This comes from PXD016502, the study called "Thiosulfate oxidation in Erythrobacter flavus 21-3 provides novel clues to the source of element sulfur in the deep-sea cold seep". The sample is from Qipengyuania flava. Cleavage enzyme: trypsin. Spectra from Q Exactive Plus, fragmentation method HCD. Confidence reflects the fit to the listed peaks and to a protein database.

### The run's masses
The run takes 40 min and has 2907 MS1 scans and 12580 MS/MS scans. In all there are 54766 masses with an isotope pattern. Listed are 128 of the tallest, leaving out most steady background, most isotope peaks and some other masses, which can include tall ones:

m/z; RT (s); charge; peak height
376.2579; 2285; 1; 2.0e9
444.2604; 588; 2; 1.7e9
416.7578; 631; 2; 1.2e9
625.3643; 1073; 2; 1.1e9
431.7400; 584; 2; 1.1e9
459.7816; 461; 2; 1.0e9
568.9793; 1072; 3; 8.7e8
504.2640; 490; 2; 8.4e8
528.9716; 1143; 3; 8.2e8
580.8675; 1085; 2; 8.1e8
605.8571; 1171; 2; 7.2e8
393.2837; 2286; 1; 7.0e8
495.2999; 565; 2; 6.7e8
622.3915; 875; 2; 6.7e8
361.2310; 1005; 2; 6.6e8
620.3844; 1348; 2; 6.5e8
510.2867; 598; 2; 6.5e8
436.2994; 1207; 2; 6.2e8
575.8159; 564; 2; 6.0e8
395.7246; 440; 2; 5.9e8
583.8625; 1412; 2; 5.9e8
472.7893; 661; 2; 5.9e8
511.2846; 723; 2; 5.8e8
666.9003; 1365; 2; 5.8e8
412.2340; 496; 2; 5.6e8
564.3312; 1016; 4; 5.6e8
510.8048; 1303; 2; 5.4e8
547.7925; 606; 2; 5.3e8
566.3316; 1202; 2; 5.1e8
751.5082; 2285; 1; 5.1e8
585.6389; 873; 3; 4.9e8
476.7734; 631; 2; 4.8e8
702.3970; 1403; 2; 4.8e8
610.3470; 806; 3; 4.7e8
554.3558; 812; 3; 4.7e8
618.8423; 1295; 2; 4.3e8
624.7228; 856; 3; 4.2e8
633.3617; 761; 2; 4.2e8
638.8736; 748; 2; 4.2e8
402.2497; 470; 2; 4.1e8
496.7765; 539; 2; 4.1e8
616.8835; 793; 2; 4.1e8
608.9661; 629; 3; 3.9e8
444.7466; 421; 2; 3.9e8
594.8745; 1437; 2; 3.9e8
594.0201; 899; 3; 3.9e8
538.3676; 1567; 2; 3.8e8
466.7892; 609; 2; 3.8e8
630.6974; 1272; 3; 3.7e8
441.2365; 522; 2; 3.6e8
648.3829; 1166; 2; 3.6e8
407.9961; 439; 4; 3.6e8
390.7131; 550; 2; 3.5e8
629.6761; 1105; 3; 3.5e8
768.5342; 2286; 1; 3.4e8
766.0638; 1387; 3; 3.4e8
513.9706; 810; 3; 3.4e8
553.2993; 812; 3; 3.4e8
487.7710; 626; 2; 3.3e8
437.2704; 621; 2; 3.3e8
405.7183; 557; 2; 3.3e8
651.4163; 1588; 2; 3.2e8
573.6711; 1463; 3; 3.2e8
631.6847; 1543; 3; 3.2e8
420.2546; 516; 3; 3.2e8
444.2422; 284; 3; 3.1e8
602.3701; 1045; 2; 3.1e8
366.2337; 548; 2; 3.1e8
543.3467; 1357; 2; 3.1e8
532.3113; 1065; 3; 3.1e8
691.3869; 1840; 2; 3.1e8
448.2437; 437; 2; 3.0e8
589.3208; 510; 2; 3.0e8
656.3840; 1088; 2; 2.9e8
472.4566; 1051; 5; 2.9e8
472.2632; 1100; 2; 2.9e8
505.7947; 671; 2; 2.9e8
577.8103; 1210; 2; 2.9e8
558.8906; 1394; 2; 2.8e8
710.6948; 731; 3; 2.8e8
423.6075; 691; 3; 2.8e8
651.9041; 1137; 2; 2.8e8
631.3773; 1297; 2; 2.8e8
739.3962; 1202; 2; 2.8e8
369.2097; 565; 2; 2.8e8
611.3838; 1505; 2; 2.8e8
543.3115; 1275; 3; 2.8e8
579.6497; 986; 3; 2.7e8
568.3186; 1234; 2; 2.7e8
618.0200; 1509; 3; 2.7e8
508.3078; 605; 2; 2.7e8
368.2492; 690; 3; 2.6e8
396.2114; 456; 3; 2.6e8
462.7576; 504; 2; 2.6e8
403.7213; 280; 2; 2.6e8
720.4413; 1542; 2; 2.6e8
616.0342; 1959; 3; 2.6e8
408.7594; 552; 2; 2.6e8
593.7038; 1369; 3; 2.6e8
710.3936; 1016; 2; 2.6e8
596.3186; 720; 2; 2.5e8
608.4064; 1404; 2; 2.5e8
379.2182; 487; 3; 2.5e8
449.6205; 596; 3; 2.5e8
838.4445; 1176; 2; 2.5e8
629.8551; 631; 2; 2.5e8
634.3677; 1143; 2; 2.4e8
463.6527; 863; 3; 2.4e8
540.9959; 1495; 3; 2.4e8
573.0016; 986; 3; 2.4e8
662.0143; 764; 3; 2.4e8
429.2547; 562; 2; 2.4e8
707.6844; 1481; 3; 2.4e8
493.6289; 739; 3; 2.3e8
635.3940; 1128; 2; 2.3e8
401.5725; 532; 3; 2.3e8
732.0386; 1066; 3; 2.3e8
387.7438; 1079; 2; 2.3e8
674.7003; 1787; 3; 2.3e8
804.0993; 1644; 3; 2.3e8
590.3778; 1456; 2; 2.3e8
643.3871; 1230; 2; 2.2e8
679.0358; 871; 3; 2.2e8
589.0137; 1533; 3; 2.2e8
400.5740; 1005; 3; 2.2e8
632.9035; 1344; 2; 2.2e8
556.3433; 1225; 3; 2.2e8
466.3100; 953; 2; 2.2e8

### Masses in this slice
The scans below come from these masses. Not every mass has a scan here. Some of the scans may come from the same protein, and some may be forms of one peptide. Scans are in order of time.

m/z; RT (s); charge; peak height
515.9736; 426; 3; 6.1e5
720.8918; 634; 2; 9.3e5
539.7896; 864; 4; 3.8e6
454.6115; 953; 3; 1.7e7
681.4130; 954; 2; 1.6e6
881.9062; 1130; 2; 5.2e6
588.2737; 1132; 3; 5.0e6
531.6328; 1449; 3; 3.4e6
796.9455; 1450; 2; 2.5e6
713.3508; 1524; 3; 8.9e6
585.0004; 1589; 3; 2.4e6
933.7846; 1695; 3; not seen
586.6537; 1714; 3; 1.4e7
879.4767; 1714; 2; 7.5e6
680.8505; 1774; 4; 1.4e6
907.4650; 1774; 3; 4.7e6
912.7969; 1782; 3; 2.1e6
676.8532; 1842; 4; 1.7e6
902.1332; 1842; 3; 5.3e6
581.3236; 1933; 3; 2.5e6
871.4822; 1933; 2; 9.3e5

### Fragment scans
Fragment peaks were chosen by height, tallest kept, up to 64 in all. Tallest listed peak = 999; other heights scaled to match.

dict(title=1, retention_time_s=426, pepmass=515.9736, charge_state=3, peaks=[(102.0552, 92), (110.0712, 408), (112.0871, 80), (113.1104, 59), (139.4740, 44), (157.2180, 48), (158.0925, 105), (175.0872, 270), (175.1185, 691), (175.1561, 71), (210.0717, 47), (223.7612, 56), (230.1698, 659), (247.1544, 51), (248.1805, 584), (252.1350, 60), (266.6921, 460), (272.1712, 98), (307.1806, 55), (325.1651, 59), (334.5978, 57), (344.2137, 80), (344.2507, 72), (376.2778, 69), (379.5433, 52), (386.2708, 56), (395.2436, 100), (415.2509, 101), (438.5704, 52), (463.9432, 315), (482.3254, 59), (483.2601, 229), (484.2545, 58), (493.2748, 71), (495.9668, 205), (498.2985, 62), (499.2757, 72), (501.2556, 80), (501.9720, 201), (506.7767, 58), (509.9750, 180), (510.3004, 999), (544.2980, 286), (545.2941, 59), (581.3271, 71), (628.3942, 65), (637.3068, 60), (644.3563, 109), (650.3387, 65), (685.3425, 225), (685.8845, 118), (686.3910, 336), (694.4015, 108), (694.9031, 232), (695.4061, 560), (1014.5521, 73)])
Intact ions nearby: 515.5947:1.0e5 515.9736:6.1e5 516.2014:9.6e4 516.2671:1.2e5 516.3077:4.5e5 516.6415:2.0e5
Matched peaks: 102.0552 Imm-E; 112.0871 Imm-R-NH3; 158.0925 y1-NH3; 175.1185 y1; 230.1698 cleaved tag; 266.6921 y2²⁺; 386.2708 b1; 395.2436 y4²⁺; 482.3254 b2-NH3; 509.9750 parent-H2O³⁺; 510.3004 parent-NH3³⁺; 628.3942 b3; 686.3910 b7²⁺; 1014.5521 b6
First choice: (tmt)-RLEEQEK(tmt)R (40%)
Protein: VWA domain-containing protein (D0Y83_10630, A0A5P6NCH3, Qipengyuania flava), if the peptide is right

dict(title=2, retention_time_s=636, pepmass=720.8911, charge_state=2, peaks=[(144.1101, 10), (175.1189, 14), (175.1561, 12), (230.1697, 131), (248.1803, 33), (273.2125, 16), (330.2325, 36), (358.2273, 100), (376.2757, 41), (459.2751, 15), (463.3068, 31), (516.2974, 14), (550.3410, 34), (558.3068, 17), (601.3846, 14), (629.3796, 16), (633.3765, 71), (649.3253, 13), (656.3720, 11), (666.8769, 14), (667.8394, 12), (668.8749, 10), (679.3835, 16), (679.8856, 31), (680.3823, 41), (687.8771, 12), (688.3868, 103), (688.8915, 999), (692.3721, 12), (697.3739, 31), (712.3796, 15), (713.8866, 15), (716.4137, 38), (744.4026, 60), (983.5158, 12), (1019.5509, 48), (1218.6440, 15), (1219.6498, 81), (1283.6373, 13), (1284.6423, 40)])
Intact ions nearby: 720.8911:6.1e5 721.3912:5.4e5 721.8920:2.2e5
Matched peaks: 230.1697 cleaved tag; 330.2325 a1; 358.2273 b1; 376.2757 y1; 459.2751 b2; 463.3068 y2; 516.2974 b3; 550.3410 y3; 601.3846 a4; 629.3796 b4; 633.3765 y4-CH4SO; 688.8915 parent-CH4SO²⁺; 697.3739 y4; 712.3796 parent-NH3²⁺; 716.4137 a5; 744.4026 b5; 1019.5509 y8-CH4SO
First choice: (tmt)-QTGLDM(ox)SSK(tmt) (99%)
Protein: L-serine dehydratase (sdaA, A0A3T1CFI2, Qipengyuania flava)

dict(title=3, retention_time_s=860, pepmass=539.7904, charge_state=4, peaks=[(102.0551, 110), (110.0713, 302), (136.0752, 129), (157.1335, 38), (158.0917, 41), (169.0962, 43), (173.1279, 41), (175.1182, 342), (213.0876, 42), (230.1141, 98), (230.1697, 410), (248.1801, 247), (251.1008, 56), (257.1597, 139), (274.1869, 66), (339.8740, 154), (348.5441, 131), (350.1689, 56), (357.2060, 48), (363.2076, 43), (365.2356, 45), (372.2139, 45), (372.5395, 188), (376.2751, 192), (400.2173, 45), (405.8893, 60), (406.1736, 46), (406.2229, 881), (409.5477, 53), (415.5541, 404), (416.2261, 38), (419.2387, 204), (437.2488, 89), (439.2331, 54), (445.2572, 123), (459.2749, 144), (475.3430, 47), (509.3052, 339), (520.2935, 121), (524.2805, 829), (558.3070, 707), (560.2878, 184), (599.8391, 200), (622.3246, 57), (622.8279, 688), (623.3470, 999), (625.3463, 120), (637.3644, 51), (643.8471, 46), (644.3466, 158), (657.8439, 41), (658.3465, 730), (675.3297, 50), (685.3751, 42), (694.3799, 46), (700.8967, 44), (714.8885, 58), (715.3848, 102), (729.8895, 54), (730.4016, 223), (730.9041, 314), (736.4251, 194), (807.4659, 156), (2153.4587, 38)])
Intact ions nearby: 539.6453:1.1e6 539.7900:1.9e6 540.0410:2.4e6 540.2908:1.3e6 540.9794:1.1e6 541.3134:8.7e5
Matched peaks: no ion series assigned
First choice: not identified

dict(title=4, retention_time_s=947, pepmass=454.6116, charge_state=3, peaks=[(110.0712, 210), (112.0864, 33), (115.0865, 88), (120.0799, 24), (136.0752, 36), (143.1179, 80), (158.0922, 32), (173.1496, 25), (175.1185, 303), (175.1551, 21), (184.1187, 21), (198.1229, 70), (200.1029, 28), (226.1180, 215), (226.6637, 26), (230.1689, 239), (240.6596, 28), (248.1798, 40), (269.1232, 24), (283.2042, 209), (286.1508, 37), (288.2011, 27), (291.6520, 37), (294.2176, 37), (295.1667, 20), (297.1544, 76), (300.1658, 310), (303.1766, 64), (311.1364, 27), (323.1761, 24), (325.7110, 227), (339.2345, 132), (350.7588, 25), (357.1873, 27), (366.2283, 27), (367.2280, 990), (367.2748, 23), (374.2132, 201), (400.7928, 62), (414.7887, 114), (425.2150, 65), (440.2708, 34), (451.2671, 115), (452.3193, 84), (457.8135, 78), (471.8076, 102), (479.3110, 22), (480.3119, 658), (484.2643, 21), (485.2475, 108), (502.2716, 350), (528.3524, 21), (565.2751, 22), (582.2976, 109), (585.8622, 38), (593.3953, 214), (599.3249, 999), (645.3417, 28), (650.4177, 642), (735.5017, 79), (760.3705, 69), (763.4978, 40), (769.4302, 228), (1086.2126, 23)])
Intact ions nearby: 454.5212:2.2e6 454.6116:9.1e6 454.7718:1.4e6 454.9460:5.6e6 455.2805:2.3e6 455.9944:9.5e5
Matched peaks: 110.0712 Imm-H; 112.0864 Imm-R-NH3; 158.0922 y1-NH3; 175.1185 y1; 184.1187 b1²⁺; 198.1229 int PQ-CO; 200.1029 int QA; 226.1180 int PQ; 230.1689 cleaved tag; 240.6596 b2²⁺; 286.1508 y2-NH3; 291.6520 y5-NH3²⁺; 297.1544 int PQA; 300.1658 y5²⁺; 303.1766 y2; 325.7110 b4²⁺; 339.2345 a1; 357.1873 y3-NH3; 367.2280 b1; 374.2132 y3; 425.2150 int PQAQ; 452.3193 a2; 480.3119 b2; 484.2643 y4-H2O; 485.2475 y4-NH3; 502.2716 y4; 582.2976 y5-NH3; 593.3953 b3; 599.3249 y5; 650.4177 b4; 735.5017 a5; 763.4978 b5; 769.4302 y7
First choice: (tmt)-HLIGLPQAQR (99%)
Protein: Alkaline phosphatase family protein (EKJ_16770, A0A3T1CIQ9, Qipengyuania flava)

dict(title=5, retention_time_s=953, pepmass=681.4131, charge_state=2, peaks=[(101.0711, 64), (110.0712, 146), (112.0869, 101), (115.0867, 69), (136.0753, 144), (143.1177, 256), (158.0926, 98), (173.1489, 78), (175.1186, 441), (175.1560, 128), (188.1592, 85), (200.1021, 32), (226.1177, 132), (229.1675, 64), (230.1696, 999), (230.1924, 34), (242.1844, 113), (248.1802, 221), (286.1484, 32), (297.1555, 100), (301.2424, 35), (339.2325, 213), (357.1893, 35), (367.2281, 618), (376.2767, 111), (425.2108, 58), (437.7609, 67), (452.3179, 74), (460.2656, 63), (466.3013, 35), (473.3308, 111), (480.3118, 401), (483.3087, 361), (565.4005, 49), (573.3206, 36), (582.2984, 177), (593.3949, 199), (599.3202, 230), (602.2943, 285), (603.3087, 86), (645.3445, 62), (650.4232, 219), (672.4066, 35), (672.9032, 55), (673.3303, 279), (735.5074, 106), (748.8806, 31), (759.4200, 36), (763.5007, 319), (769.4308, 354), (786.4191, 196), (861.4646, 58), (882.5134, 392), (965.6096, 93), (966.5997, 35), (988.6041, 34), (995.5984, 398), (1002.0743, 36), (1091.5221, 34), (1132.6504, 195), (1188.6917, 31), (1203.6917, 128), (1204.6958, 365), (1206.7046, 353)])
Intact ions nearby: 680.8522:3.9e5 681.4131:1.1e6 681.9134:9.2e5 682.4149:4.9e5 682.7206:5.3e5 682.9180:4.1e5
Same neutral mass as scan 4, in a different charge state and at about the same time. The peaks in common include scan 4's b1, b2, b3, b4, b5, y1, y5 and y7.
Matched peaks: 101.0711 Imm-Q; 110.0712 Imm-H; 112.0869 Imm-R-NH3; 158.0926 y1-NH3; 175.1186 y1; 200.1021 int QA; 226.1177 int PQ; 230.1696 cleaved tag; 286.1484 y2-NH3; 297.1555 int PQA; 339.2325 a1; 357.1893 y3-NH3; 367.2281 b1; 425.2108 int PQAQ; 452.3179 a2; 480.3118 b2; 565.4005 a3; 582.2984 y5-NH3; 593.3949 b3; 599.3202 y5; 650.4232 b4; 672.4066 parent-H2O²⁺; 672.9032 parent-NH3²⁺; 735.5074 a5; 763.5007 b5; 769.4308 y7; 882.5134 y8; 988.6041 b7; 995.5984 y9
First choice: (tmt)-HLIGLPQAQR (99%)
Protein: Alkaline phosphatase family protein (EKJ_16770, A0A3T1CIQ9, Qipengyuania flava)

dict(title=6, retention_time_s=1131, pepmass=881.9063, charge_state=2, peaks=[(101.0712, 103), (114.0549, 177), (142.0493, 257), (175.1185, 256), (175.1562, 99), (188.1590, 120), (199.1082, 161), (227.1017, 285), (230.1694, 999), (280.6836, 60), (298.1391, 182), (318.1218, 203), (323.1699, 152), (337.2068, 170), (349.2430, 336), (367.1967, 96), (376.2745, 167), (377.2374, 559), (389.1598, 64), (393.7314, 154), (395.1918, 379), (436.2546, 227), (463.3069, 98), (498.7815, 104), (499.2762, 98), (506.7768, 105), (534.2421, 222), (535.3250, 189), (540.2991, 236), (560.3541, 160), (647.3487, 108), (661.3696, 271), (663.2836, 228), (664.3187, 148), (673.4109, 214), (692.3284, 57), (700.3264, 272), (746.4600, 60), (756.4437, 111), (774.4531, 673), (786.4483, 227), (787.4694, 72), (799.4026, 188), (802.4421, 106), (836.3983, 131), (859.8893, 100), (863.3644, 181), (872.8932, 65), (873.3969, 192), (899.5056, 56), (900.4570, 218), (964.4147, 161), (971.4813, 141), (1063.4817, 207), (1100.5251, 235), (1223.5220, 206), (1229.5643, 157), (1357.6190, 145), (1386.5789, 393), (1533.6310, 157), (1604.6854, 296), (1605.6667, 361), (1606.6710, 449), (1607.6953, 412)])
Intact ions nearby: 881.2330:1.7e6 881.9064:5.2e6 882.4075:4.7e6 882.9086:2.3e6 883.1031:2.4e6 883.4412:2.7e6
Matched peaks: 101.0712 Imm-Q; 175.1185 y1; 230.1694 cleaved tag; 318.1218 y2-NH3; 349.2430 a1; 377.2374 b1; 389.1598 y3-NH3; 534.2421 y4; 540.2991 b2; 663.2836 y5; 700.3264 b3; 799.4026 b4; 863.3644 y7; 872.8932 parent-H2O²⁺; 873.3969 parent-NH3²⁺; 900.4570 b5; 964.4147 y8; 971.4813 b6; 1063.4817 y9; 1100.5251 b7; 1223.5220 y10; 1229.5643 b8; 1357.6190 b9; 1386.5789 y11
First choice: (tmt)-FYC(cam)VTAEEQAC(cam)R (99%)
Protein: L-serine dehydratase (sdaA, A0A3T1CFI2, Qipengyuania flava)

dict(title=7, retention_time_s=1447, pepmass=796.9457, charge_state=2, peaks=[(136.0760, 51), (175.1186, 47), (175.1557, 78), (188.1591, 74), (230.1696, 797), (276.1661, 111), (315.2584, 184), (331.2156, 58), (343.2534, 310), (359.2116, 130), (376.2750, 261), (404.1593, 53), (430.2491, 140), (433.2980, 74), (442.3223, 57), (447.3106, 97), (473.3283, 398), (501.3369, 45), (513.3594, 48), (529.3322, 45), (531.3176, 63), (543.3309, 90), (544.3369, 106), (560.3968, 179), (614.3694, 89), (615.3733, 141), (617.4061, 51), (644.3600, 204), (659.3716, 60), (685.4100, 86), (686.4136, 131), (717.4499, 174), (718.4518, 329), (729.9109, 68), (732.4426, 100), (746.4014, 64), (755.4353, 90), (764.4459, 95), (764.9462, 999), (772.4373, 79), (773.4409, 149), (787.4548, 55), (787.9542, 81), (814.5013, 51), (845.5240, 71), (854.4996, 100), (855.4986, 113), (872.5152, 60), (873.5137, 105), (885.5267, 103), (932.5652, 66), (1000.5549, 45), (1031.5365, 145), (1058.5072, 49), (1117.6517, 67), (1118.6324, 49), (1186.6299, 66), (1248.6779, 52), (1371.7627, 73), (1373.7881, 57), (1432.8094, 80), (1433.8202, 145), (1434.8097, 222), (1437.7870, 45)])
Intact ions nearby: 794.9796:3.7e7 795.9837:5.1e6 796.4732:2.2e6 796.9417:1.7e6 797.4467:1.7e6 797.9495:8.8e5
Matched peaks: 230.1696 cleaved tag; 315.2584 a1; 343.2534 b1; 376.2750 y1; 433.2980 y2; 501.3369 a2; 529.3322 b2; 644.3600 b3; 764.9462 parent-CH4SO²⁺; 814.5013 y7-CH4SO; 1000.5549 y9-CH4SO
First choice: (tmt)-LWDAGAGM(ox)LGK(tmt) (90%)
Protein: Glutamyl-tRNA(Gln) amidotransferase subunit A (gatA, A0A3T1CGQ9, Qipengyuania flava)
Probable co-eluting peptide: (tmt)-LMGQSLGDIAK(tmt)/2 at m/z 795.97, with 447.3106 y2; 531.3176 b3; 560.3968 y3; 659.3716 b4; 732.4426 y5; 746.4014 b5; 845.5240 y6; 932.5652 y7; 1031.5365 b8; 1248.6779 y10

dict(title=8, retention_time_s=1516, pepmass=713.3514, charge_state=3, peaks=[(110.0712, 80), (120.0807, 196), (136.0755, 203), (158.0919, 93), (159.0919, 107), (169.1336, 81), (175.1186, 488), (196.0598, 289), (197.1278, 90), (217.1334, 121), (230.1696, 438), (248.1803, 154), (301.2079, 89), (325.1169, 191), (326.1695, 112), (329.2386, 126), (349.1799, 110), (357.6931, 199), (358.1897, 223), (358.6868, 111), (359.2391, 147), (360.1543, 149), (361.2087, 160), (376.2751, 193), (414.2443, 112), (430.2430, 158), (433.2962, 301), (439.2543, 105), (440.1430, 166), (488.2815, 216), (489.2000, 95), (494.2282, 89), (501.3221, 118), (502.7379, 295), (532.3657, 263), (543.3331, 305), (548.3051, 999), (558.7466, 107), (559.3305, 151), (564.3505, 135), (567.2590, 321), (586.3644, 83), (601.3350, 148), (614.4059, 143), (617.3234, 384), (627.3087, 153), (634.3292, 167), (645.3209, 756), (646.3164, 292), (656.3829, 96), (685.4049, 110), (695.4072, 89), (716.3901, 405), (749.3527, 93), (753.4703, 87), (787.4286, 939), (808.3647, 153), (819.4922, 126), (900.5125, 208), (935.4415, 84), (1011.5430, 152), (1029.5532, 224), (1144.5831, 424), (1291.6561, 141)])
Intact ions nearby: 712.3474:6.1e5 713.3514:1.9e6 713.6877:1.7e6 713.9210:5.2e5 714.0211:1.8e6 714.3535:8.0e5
Matched peaks: no ion series assigned
First choice: unassigned

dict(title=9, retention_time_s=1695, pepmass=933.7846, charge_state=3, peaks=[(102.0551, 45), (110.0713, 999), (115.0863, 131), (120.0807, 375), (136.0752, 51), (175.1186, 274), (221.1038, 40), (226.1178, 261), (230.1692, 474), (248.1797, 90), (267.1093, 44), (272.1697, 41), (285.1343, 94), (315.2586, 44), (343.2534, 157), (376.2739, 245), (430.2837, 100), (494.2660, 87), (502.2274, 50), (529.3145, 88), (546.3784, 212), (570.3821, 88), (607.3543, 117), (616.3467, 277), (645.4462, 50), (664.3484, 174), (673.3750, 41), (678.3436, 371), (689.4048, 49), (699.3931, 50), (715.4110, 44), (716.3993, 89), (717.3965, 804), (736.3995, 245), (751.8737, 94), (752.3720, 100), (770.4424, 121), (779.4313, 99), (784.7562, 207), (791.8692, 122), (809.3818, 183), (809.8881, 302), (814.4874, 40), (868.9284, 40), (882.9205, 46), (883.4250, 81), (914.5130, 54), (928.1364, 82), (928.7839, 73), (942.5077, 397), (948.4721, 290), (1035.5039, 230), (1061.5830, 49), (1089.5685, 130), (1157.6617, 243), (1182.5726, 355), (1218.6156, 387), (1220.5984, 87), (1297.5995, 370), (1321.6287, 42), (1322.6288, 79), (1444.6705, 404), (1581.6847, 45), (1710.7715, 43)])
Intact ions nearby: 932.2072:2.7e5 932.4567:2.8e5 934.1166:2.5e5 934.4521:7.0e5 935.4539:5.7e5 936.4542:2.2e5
Matched peaks: 102.0551 Imm-E; 110.0713 Imm-H; 120.0807 Imm-F; 136.0752 Imm-Y; 175.1186 y1; 226.1178 int PQ; 230.1692 cleaved tag; 267.1093 int EH; 285.1343 int HF; 315.2586 a1; 343.2534 b1; 430.2837 b2; 494.2660 y4; 502.2274 int PQFE; 607.3543 y5; 616.3467 b4; 678.3436 b10²⁺; 689.4048 a5; 699.3931 b5-H2O; 717.3965 b5; 736.3995 y6; 751.8737 b11²⁺; 752.3720 b11²⁺+i; 809.3818 b12²⁺; 809.8881 b12²⁺+i; 882.9205 b13²⁺; 883.4250 b13²⁺+i; 914.5130 a7; 942.5077 b7; 948.4721 y8; 1035.5039 y9; 1061.5830 a8; 1089.5685 b8; 1182.5726 y10; 1218.6156 b9; 1297.5995 y11; 1444.6705 y12; 1710.7715 y14
First choice: (tmt)-LSGETPQFEHFDFSPDEIGYVR (99%)
Protein: Peptidoglycan glycosyltransferase (pbpA, A0A3T1CIL9, Qipengyuania flava)

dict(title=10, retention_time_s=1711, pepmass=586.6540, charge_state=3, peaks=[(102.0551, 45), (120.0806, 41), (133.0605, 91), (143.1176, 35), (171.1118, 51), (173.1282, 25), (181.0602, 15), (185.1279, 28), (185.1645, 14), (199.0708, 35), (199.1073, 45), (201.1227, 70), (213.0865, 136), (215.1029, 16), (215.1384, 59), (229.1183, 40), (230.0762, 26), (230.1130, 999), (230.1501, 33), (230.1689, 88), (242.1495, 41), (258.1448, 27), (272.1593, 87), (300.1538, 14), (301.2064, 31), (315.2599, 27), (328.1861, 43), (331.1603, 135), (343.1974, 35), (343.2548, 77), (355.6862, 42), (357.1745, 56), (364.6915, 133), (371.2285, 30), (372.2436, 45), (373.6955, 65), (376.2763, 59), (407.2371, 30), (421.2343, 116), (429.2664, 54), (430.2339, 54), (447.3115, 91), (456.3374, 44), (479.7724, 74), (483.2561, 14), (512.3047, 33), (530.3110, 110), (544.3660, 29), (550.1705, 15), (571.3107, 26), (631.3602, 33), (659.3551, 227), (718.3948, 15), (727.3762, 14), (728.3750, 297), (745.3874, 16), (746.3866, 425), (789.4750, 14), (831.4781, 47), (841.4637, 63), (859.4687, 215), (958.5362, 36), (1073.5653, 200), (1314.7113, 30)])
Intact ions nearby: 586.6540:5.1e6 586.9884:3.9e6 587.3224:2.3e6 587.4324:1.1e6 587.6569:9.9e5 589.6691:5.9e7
Matched peaks: 120.0806 Imm-F; 230.1689 cleaved tag; 376.2763 y1; 447.3115 y2; 544.3660 y3; 1314.7113 y9
First choice: (tmt)-DVM(ox)TFLFDPAK(tmt) (90%)
Protein: Peptidoglycan glycosyltransferase (pbpA, A0A3T1CIL9, Qipengyuania flava)

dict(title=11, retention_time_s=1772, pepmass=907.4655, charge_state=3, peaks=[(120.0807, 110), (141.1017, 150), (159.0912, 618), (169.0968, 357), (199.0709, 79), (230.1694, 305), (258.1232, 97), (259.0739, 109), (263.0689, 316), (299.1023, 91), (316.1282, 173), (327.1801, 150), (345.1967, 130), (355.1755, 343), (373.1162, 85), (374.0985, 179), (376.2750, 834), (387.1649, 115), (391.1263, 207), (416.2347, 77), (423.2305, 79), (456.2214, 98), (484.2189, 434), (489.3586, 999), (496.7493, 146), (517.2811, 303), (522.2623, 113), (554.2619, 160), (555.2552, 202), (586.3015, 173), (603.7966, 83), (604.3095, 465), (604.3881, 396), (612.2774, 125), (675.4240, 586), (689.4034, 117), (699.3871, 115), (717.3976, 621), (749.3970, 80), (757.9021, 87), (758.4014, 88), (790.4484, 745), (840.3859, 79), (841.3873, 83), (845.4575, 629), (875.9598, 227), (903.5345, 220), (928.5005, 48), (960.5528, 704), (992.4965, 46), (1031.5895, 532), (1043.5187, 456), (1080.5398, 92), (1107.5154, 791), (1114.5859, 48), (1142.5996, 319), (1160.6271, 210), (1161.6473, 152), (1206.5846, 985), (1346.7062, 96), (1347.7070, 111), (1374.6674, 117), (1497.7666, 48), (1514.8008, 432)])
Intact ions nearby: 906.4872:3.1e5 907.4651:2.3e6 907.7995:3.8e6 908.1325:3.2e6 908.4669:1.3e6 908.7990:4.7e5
Matched peaks: 141.1017 int PA-CO; 159.0912 Imm-W; 169.0968 int PA; 230.1694 cleaved tag; 258.1232 int AW; 263.0689 int M(ox)D; 316.1282 int WE; 345.1967 b1; 355.1755 int PAW; 376.2750 y1; 387.1649 int AWE; 391.1263 int QM(ox)D; 416.2347 b2; 484.2189 int PAWE; 489.3586 y2; 517.2811 b3; 555.2552 int PAWEA; 586.3015 b4-H2O; 604.3095 b4; 604.3881 y3; 612.2774 int PAWEAG; 675.4240 y4; 689.4034 a5; 699.3871 b5-H2O; 717.3976 b5; 749.3970 y12-NH3²⁺; 757.9021 y12²⁺; 758.4014 y12²⁺+i; 790.4484 y5; 845.4575 b6; 903.5345 y6; 960.5528 y7; 992.4965 b7; 1031.5895 y8; 1043.5187 b8-CH4SO; 1107.5154 b8; 1160.6271 y9; 1206.5846 b9; 1346.7062 y10; 1347.7070 y10+i; 1374.6674 b11; 1497.7666 y12-NH3; 1514.8008 y12
First choice: (tmt)-DATSLQM(ox)DVPAWEAGLDADLK(tmt) (99%)
Protein: a variant or close relative of Glutamyl-tRNA(Gln) amidotransferase subunit A (gatA, A0A3T1CGQ9, Qipengyuania flava)

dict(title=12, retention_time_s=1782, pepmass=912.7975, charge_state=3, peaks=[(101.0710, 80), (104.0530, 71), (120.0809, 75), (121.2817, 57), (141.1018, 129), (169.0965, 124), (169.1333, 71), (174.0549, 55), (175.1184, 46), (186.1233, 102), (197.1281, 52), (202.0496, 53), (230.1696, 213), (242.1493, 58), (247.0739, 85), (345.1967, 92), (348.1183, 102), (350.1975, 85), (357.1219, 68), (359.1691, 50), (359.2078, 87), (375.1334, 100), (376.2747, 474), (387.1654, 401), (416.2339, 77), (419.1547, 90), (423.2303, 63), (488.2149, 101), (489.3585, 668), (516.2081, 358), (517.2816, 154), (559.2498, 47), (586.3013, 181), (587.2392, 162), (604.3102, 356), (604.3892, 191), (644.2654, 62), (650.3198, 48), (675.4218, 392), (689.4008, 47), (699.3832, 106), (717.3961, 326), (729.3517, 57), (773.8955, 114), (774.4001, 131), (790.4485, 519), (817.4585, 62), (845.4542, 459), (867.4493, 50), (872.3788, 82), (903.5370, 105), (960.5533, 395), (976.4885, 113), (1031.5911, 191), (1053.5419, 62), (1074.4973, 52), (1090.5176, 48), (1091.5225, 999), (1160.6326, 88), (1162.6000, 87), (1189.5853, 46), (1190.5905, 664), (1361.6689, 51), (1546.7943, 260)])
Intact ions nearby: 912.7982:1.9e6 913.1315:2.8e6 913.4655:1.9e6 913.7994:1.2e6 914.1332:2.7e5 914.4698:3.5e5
Matched peaks: 101.0710 Imm-Q; 104.0530 Imm-M; 169.1333 int VP-CO; 197.1281 int VP; 230.1696 cleaved tag; 242.1493 int LQ; 247.0739 int MD; 345.1967 b1; 375.1334 int QMD; 376.2747 y1; 387.1654 int WEA; 416.2339 b2; 488.2149 int LQMD; 489.3585 y2; 517.2816 b3; 586.3013 b4-H2O; 604.3102 b4; 604.3892 y3; 675.4218 y4; 689.4008 a5; 699.3832 b5-H2O; 717.3961 b5; 790.4485 y5; 817.4585 a6; 845.4542 b6; 903.5370 y6; 960.5533 y7; 976.4885 b7; 1031.5911 y8; 1074.4973 b8-NH3; 1091.5225 b8; 1160.6326 y9; 1162.6000 a9; 1190.5905 b9
First choice: (tmt)-DATSLQMDVPTWEAGLDADLK(tmt) as its M+2 isotope (90%)
Protein: Glutamyl-tRNA(Gln) amidotransferase subunit A (gatA, A0A3T1CGQ9, Qipengyuania flava)

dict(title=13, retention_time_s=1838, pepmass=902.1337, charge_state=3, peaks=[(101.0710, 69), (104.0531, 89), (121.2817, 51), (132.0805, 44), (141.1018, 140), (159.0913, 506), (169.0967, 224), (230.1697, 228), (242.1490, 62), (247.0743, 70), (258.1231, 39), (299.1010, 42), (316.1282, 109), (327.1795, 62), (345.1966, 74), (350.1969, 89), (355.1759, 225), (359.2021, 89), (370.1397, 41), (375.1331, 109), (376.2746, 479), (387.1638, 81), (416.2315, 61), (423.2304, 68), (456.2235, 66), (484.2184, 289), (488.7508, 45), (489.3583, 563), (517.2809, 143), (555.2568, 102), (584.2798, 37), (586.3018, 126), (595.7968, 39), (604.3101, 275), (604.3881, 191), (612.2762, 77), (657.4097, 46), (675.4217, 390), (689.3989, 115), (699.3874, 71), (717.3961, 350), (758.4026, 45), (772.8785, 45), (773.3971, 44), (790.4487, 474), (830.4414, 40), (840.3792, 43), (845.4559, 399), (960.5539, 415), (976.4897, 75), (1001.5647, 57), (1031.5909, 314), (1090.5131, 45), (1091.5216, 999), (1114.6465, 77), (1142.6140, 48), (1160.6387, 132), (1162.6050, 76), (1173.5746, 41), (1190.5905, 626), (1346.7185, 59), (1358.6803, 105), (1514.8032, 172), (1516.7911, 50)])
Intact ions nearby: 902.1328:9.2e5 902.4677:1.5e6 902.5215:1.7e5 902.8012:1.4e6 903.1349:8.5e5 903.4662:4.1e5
Compared with scan 11, this peptide measures about 16.00 Da lighter. Shared peaks include that scan's y3, y4, y5, y7, y8, y9, y10 and y12. Moved by the same mass: scan 11's b7 to 976.4897, b8 to 1091.5216, b9 to 1190.5905, b11 to 1358.6803.
Matched peaks: 101.0710 Imm-Q; 104.0531 Imm-M; 141.1018 int PA-CO; 159.0913 Imm-W; 169.0967 int PA; 230.1697 cleaved tag; 242.1490 int LQ; 247.0743 int MD; 258.1231 int AW; 316.1282 int WE; 345.1966 b1; 355.1759 int PAW; 375.1331 int QMD; 376.2746 y1; 387.1638 int AWE; 416.2315 b2; 484.2184 int PAWE; 489.3583 y2; 517.2809 b3; 555.2568 int PAWEA; 586.3018 b4-H2O; 604.3101 b4; 604.3881 y3; 612.2762 int PAWEAG; 657.4097 y4-H2O; 675.4217 y4; 689.3989 a5; 699.3874 b5-H2O; 717.3961 b5; 790.4487 y5; 845.4559 b6; 960.5539 y7; 976.4897 b7; 1031.5909 y8; 1091.5216 b8; 1142.6140 y9-H2O; 1160.6387 y9; 1190.5905 b9; 1346.7185 y10; 1358.6803 b11; 1514.8032 y12
First choice: (tmt)-DATSLQMDVPAWEAGLDADLK(tmt) (99%)
Protein: a variant or close relative of Glutamyl-tRNA(Gln) amidotransferase subunit A (gatA, A0A3T1CGQ9, Qipengyuania flava)

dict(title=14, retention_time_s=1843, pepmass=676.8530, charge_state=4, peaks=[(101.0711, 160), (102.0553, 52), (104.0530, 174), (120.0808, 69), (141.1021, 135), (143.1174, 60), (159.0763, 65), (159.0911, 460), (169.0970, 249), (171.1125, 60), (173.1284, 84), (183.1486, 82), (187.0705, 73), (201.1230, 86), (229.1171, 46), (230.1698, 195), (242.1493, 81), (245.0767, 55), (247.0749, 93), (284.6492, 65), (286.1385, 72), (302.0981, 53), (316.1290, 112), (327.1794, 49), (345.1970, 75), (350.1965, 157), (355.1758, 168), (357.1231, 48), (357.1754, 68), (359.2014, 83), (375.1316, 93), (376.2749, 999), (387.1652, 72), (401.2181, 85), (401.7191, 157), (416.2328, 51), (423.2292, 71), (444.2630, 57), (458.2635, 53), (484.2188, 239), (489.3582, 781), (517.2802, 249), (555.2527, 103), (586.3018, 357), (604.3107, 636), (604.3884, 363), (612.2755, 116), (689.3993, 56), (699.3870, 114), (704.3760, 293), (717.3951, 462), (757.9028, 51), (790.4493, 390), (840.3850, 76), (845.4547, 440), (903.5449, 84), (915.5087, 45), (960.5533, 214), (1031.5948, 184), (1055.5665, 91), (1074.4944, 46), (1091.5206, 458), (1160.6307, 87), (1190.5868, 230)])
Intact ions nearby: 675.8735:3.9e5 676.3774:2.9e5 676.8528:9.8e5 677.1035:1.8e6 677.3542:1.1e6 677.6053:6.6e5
Same neutral mass as scan 13, at another charge and at about the same time. Recurring here: that scan's b9, y1, y2, y3, y5, y7, y8 and y9.
Matched peaks: 101.0711 Imm-Q; 102.0553 Imm-E; 104.0530 Imm-M; 141.1021 int PA-CO; 143.1174 int GL-CO; 159.0763 int DA-CO; 159.0911 Imm-W; 169.0970 int PA; 171.1125 int GL; 173.1284 int SL-CO; 187.0705 int DA; 201.1230 int SL; 229.1171 int LD; 230.1698 cleaved tag; 242.1493 int LQ; 247.0749 int MD; 286.1385 int GLD; 302.0981 int DAD; 316.1290 int WE; 345.1970 b1; 355.1758 int PAW; 357.1754 int AGLD; 375.1316 int QMD; 376.2749 y1; 387.1652 int AWE; 416.2328 b2; 484.2188 int PAWE; 489.3582 y2; 517.2802 b3; 555.2527 int PAWEA; 586.3018 b4-H2O; 604.3107 b4; 604.3884 y3; 612.2755 int PAWEAG; 689.3993 a5; 699.3870 b5-H2O; 717.3951 b5; 757.9028 y12²⁺; 790.4493 y5; 845.4547 b6; 960.5533 y7; 1031.5948 y8; 1074.4944 b8-NH3; 1091.5206 b8; 1160.6307 y9; 1190.5868 b9
First choice: (tmt)-DATSLQMDVPAWEAGLDADLK(tmt) (99%)
Protein: a variant or close relative of Glutamyl-tRNA(Gln) amidotransferase subunit A (gatA, A0A3T1CGQ9, Qipengyuania flava)

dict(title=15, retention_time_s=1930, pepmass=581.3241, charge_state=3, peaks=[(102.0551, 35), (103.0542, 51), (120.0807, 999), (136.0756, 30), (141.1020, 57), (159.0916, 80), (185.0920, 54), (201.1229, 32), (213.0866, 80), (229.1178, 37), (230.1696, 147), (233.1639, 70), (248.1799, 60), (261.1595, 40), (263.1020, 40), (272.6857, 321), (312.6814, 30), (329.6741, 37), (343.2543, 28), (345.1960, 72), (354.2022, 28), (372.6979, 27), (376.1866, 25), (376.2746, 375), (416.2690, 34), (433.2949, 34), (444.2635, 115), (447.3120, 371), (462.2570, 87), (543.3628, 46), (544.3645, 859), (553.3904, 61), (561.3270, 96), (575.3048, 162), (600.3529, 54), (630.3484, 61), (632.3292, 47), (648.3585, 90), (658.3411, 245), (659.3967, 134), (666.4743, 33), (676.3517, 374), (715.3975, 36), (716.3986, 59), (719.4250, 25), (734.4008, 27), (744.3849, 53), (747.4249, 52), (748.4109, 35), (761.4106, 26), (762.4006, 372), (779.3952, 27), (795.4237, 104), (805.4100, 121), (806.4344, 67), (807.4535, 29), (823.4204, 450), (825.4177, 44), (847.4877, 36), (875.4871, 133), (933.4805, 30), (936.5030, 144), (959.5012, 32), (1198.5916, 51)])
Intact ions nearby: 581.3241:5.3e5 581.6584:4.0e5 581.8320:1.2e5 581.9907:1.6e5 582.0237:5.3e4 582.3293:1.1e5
Against scan 10, this peptide measures about 15.99 Da lighter. Recurring here: scan 10's y1, y2 and y3.
Matched peaks: 120.0807 Imm-F; 185.0920 int DP-CO; 213.0866 int DP; 230.1696 cleaved tag; 233.1639 int FL-CO; 261.1595 int FL; 263.1020 int FD; 272.6857 y3²⁺; 345.1960 b1; 376.1866 int LFD; 376.2746 y1; 416.2690 a2; 444.2635 b2; 447.3120 y2; 544.3645 y3; 575.3048 b3; 648.3585 a4; 658.3411 b4-H2O; 659.3967 y4; 676.3517 b4; 795.4237 a5; 805.4100 b5-H2O; 823.4204 b5; 936.5030 b6; 1198.5916 b8
First choice: (tmt)-DVMTFLFDPAK(tmt) (99%)
Protein: Peptidoglycan glycosyltransferase (pbpA, A0A3T1CIL9, Qipengyuania flava)

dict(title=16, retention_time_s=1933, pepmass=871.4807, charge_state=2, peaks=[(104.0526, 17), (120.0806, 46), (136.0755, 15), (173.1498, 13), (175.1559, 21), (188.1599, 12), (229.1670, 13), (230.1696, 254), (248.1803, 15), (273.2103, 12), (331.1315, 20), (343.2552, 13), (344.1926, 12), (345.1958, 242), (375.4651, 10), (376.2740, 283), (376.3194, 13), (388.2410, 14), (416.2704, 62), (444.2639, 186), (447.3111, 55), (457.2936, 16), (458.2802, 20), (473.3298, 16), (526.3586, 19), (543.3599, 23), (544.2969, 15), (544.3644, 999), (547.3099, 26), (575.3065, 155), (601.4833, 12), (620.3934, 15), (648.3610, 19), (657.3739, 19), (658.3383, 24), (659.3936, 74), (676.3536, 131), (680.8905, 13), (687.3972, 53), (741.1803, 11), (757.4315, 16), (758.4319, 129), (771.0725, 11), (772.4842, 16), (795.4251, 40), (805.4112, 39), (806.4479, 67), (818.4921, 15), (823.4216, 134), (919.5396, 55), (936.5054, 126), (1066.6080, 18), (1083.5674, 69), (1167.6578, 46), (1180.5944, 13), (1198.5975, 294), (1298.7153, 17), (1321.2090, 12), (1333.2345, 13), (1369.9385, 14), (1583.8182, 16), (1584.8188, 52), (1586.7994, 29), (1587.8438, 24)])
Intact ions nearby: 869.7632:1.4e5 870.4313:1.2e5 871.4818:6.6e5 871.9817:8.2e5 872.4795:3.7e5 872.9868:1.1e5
The same neutral mass as scan 15, in a different charge state and at about the same time. Recurring here: scan 15's b4, b5, b6, b8, y1, y2, y3 and y4.
Matched peaks: 104.0526 Imm-M; 120.0806 Imm-F; 230.1696 cleaved tag; 345.1958 b1; 376.2740 y1; 416.2704 a2; 444.2639 b2; 447.3111 y2; 544.3644 y3; 547.3099 a3; 575.3065 b3; 648.3610 a4; 658.3383 b4-H2O; 659.3936 y4; 676.3536 b4; 795.4251 a5; 805.4112 b5-H2O; 806.4479 y5; 823.4216 b5; 919.5396 y6; 936.5054 b6; 1066.6080 y7; 1083.5674 b7; 1167.6578 y8; 1180.5944 b8-H2O; 1198.5975 b8; 1298.7153 y9
First choice: (tmt)-DVMTFLFDPAK(tmt) (99%)
Protein: Peptidoglycan glycosyltransferase (pbpA, A0A3T1CIL9, Qipengyuania flava)

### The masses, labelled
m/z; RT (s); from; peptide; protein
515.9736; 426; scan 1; (tmt)-RLEEQEK(tmt)R (only a guess); VWA domain-containing protein (A0A5P6NCH3), if the peptide is right
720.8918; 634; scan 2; (tmt)-QTGLDM(ox)SSK(tmt); sdaA
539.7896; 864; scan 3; no label; -
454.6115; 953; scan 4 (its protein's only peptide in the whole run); (tmt)-HLIGLPQAQR; Alkaline phosphatase family protein (A0A3T1CIQ9) (rests on one peptide)
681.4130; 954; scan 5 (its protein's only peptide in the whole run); (tmt)-HLIGLPQAQR; Alkaline phosphatase family protein (A0A3T1CIQ9) (rests on one peptide)
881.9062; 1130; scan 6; (tmt)-FYC(cam)VTAEEQAC(cam)R; sdaA
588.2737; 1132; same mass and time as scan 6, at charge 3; (tmt)-FYC(cam)VTAEEQAC(cam)R; sdaA
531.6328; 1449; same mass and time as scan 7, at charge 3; (tmt)-LWDAGAGM(ox)LGK(tmt); gatA
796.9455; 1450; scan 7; (tmt)-LWDAGAGM(ox)LGK(tmt); gatA
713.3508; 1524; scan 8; no label; -
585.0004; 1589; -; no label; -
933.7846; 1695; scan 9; (tmt)-LSGETPQFEHFDFSPDEIGYVR; pbpA
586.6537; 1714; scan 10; (tmt)-DVM(ox)TFLFDPAK(tmt); pbpA
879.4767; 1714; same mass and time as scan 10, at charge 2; (tmt)-DVM(ox)TFLFDPAK(tmt); pbpA
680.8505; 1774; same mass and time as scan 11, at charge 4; (tmt)-DATSLQM(ox)DVPAWEAGLDADLK(tmt); a variant or close relative of gatA
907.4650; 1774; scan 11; (tmt)-DATSLQM(ox)DVPAWEAGLDADLK(tmt); a variant or close relative of gatA
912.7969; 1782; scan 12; (tmt)-DATSLQMDVPTWEAGLDADLK(tmt) as its M+2 isotope; gatA
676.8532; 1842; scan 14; (tmt)-DATSLQMDVPAWEAGLDADLK(tmt); a variant or close relative of gatA
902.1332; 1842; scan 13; (tmt)-DATSLQMDVPAWEAGLDADLK(tmt); a variant or close relative of gatA
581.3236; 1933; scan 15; (tmt)-DVMTFLFDPAK(tmt); pbpA
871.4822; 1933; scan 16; (tmt)-DVMTFLFDPAK(tmt); pbpA

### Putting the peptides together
- Scans 2 and 6: 2 peptides of L-serine dehydratase (sdaA, A0A3T1CFI2, Qipengyuania flava). These scans cover residues 304-315 and 437-445 of its 461 residues.
- Scans 7, 11, 12, 13 and 14: 3 peptides of Glutamyl-tRNA(Gln) amidotransferase subunit A (gatA, A0A3T1CGQ9, Qipengyuania flava) or of its close relatives.
- Scans 9, 10, 15 and 16: 2 peptides of Peptidoglycan glycosyltransferase (pbpA, A0A3T1CIL9, Qipengyuania flava). These scans cover residues 482-503 and 590-600 of its 713 residues.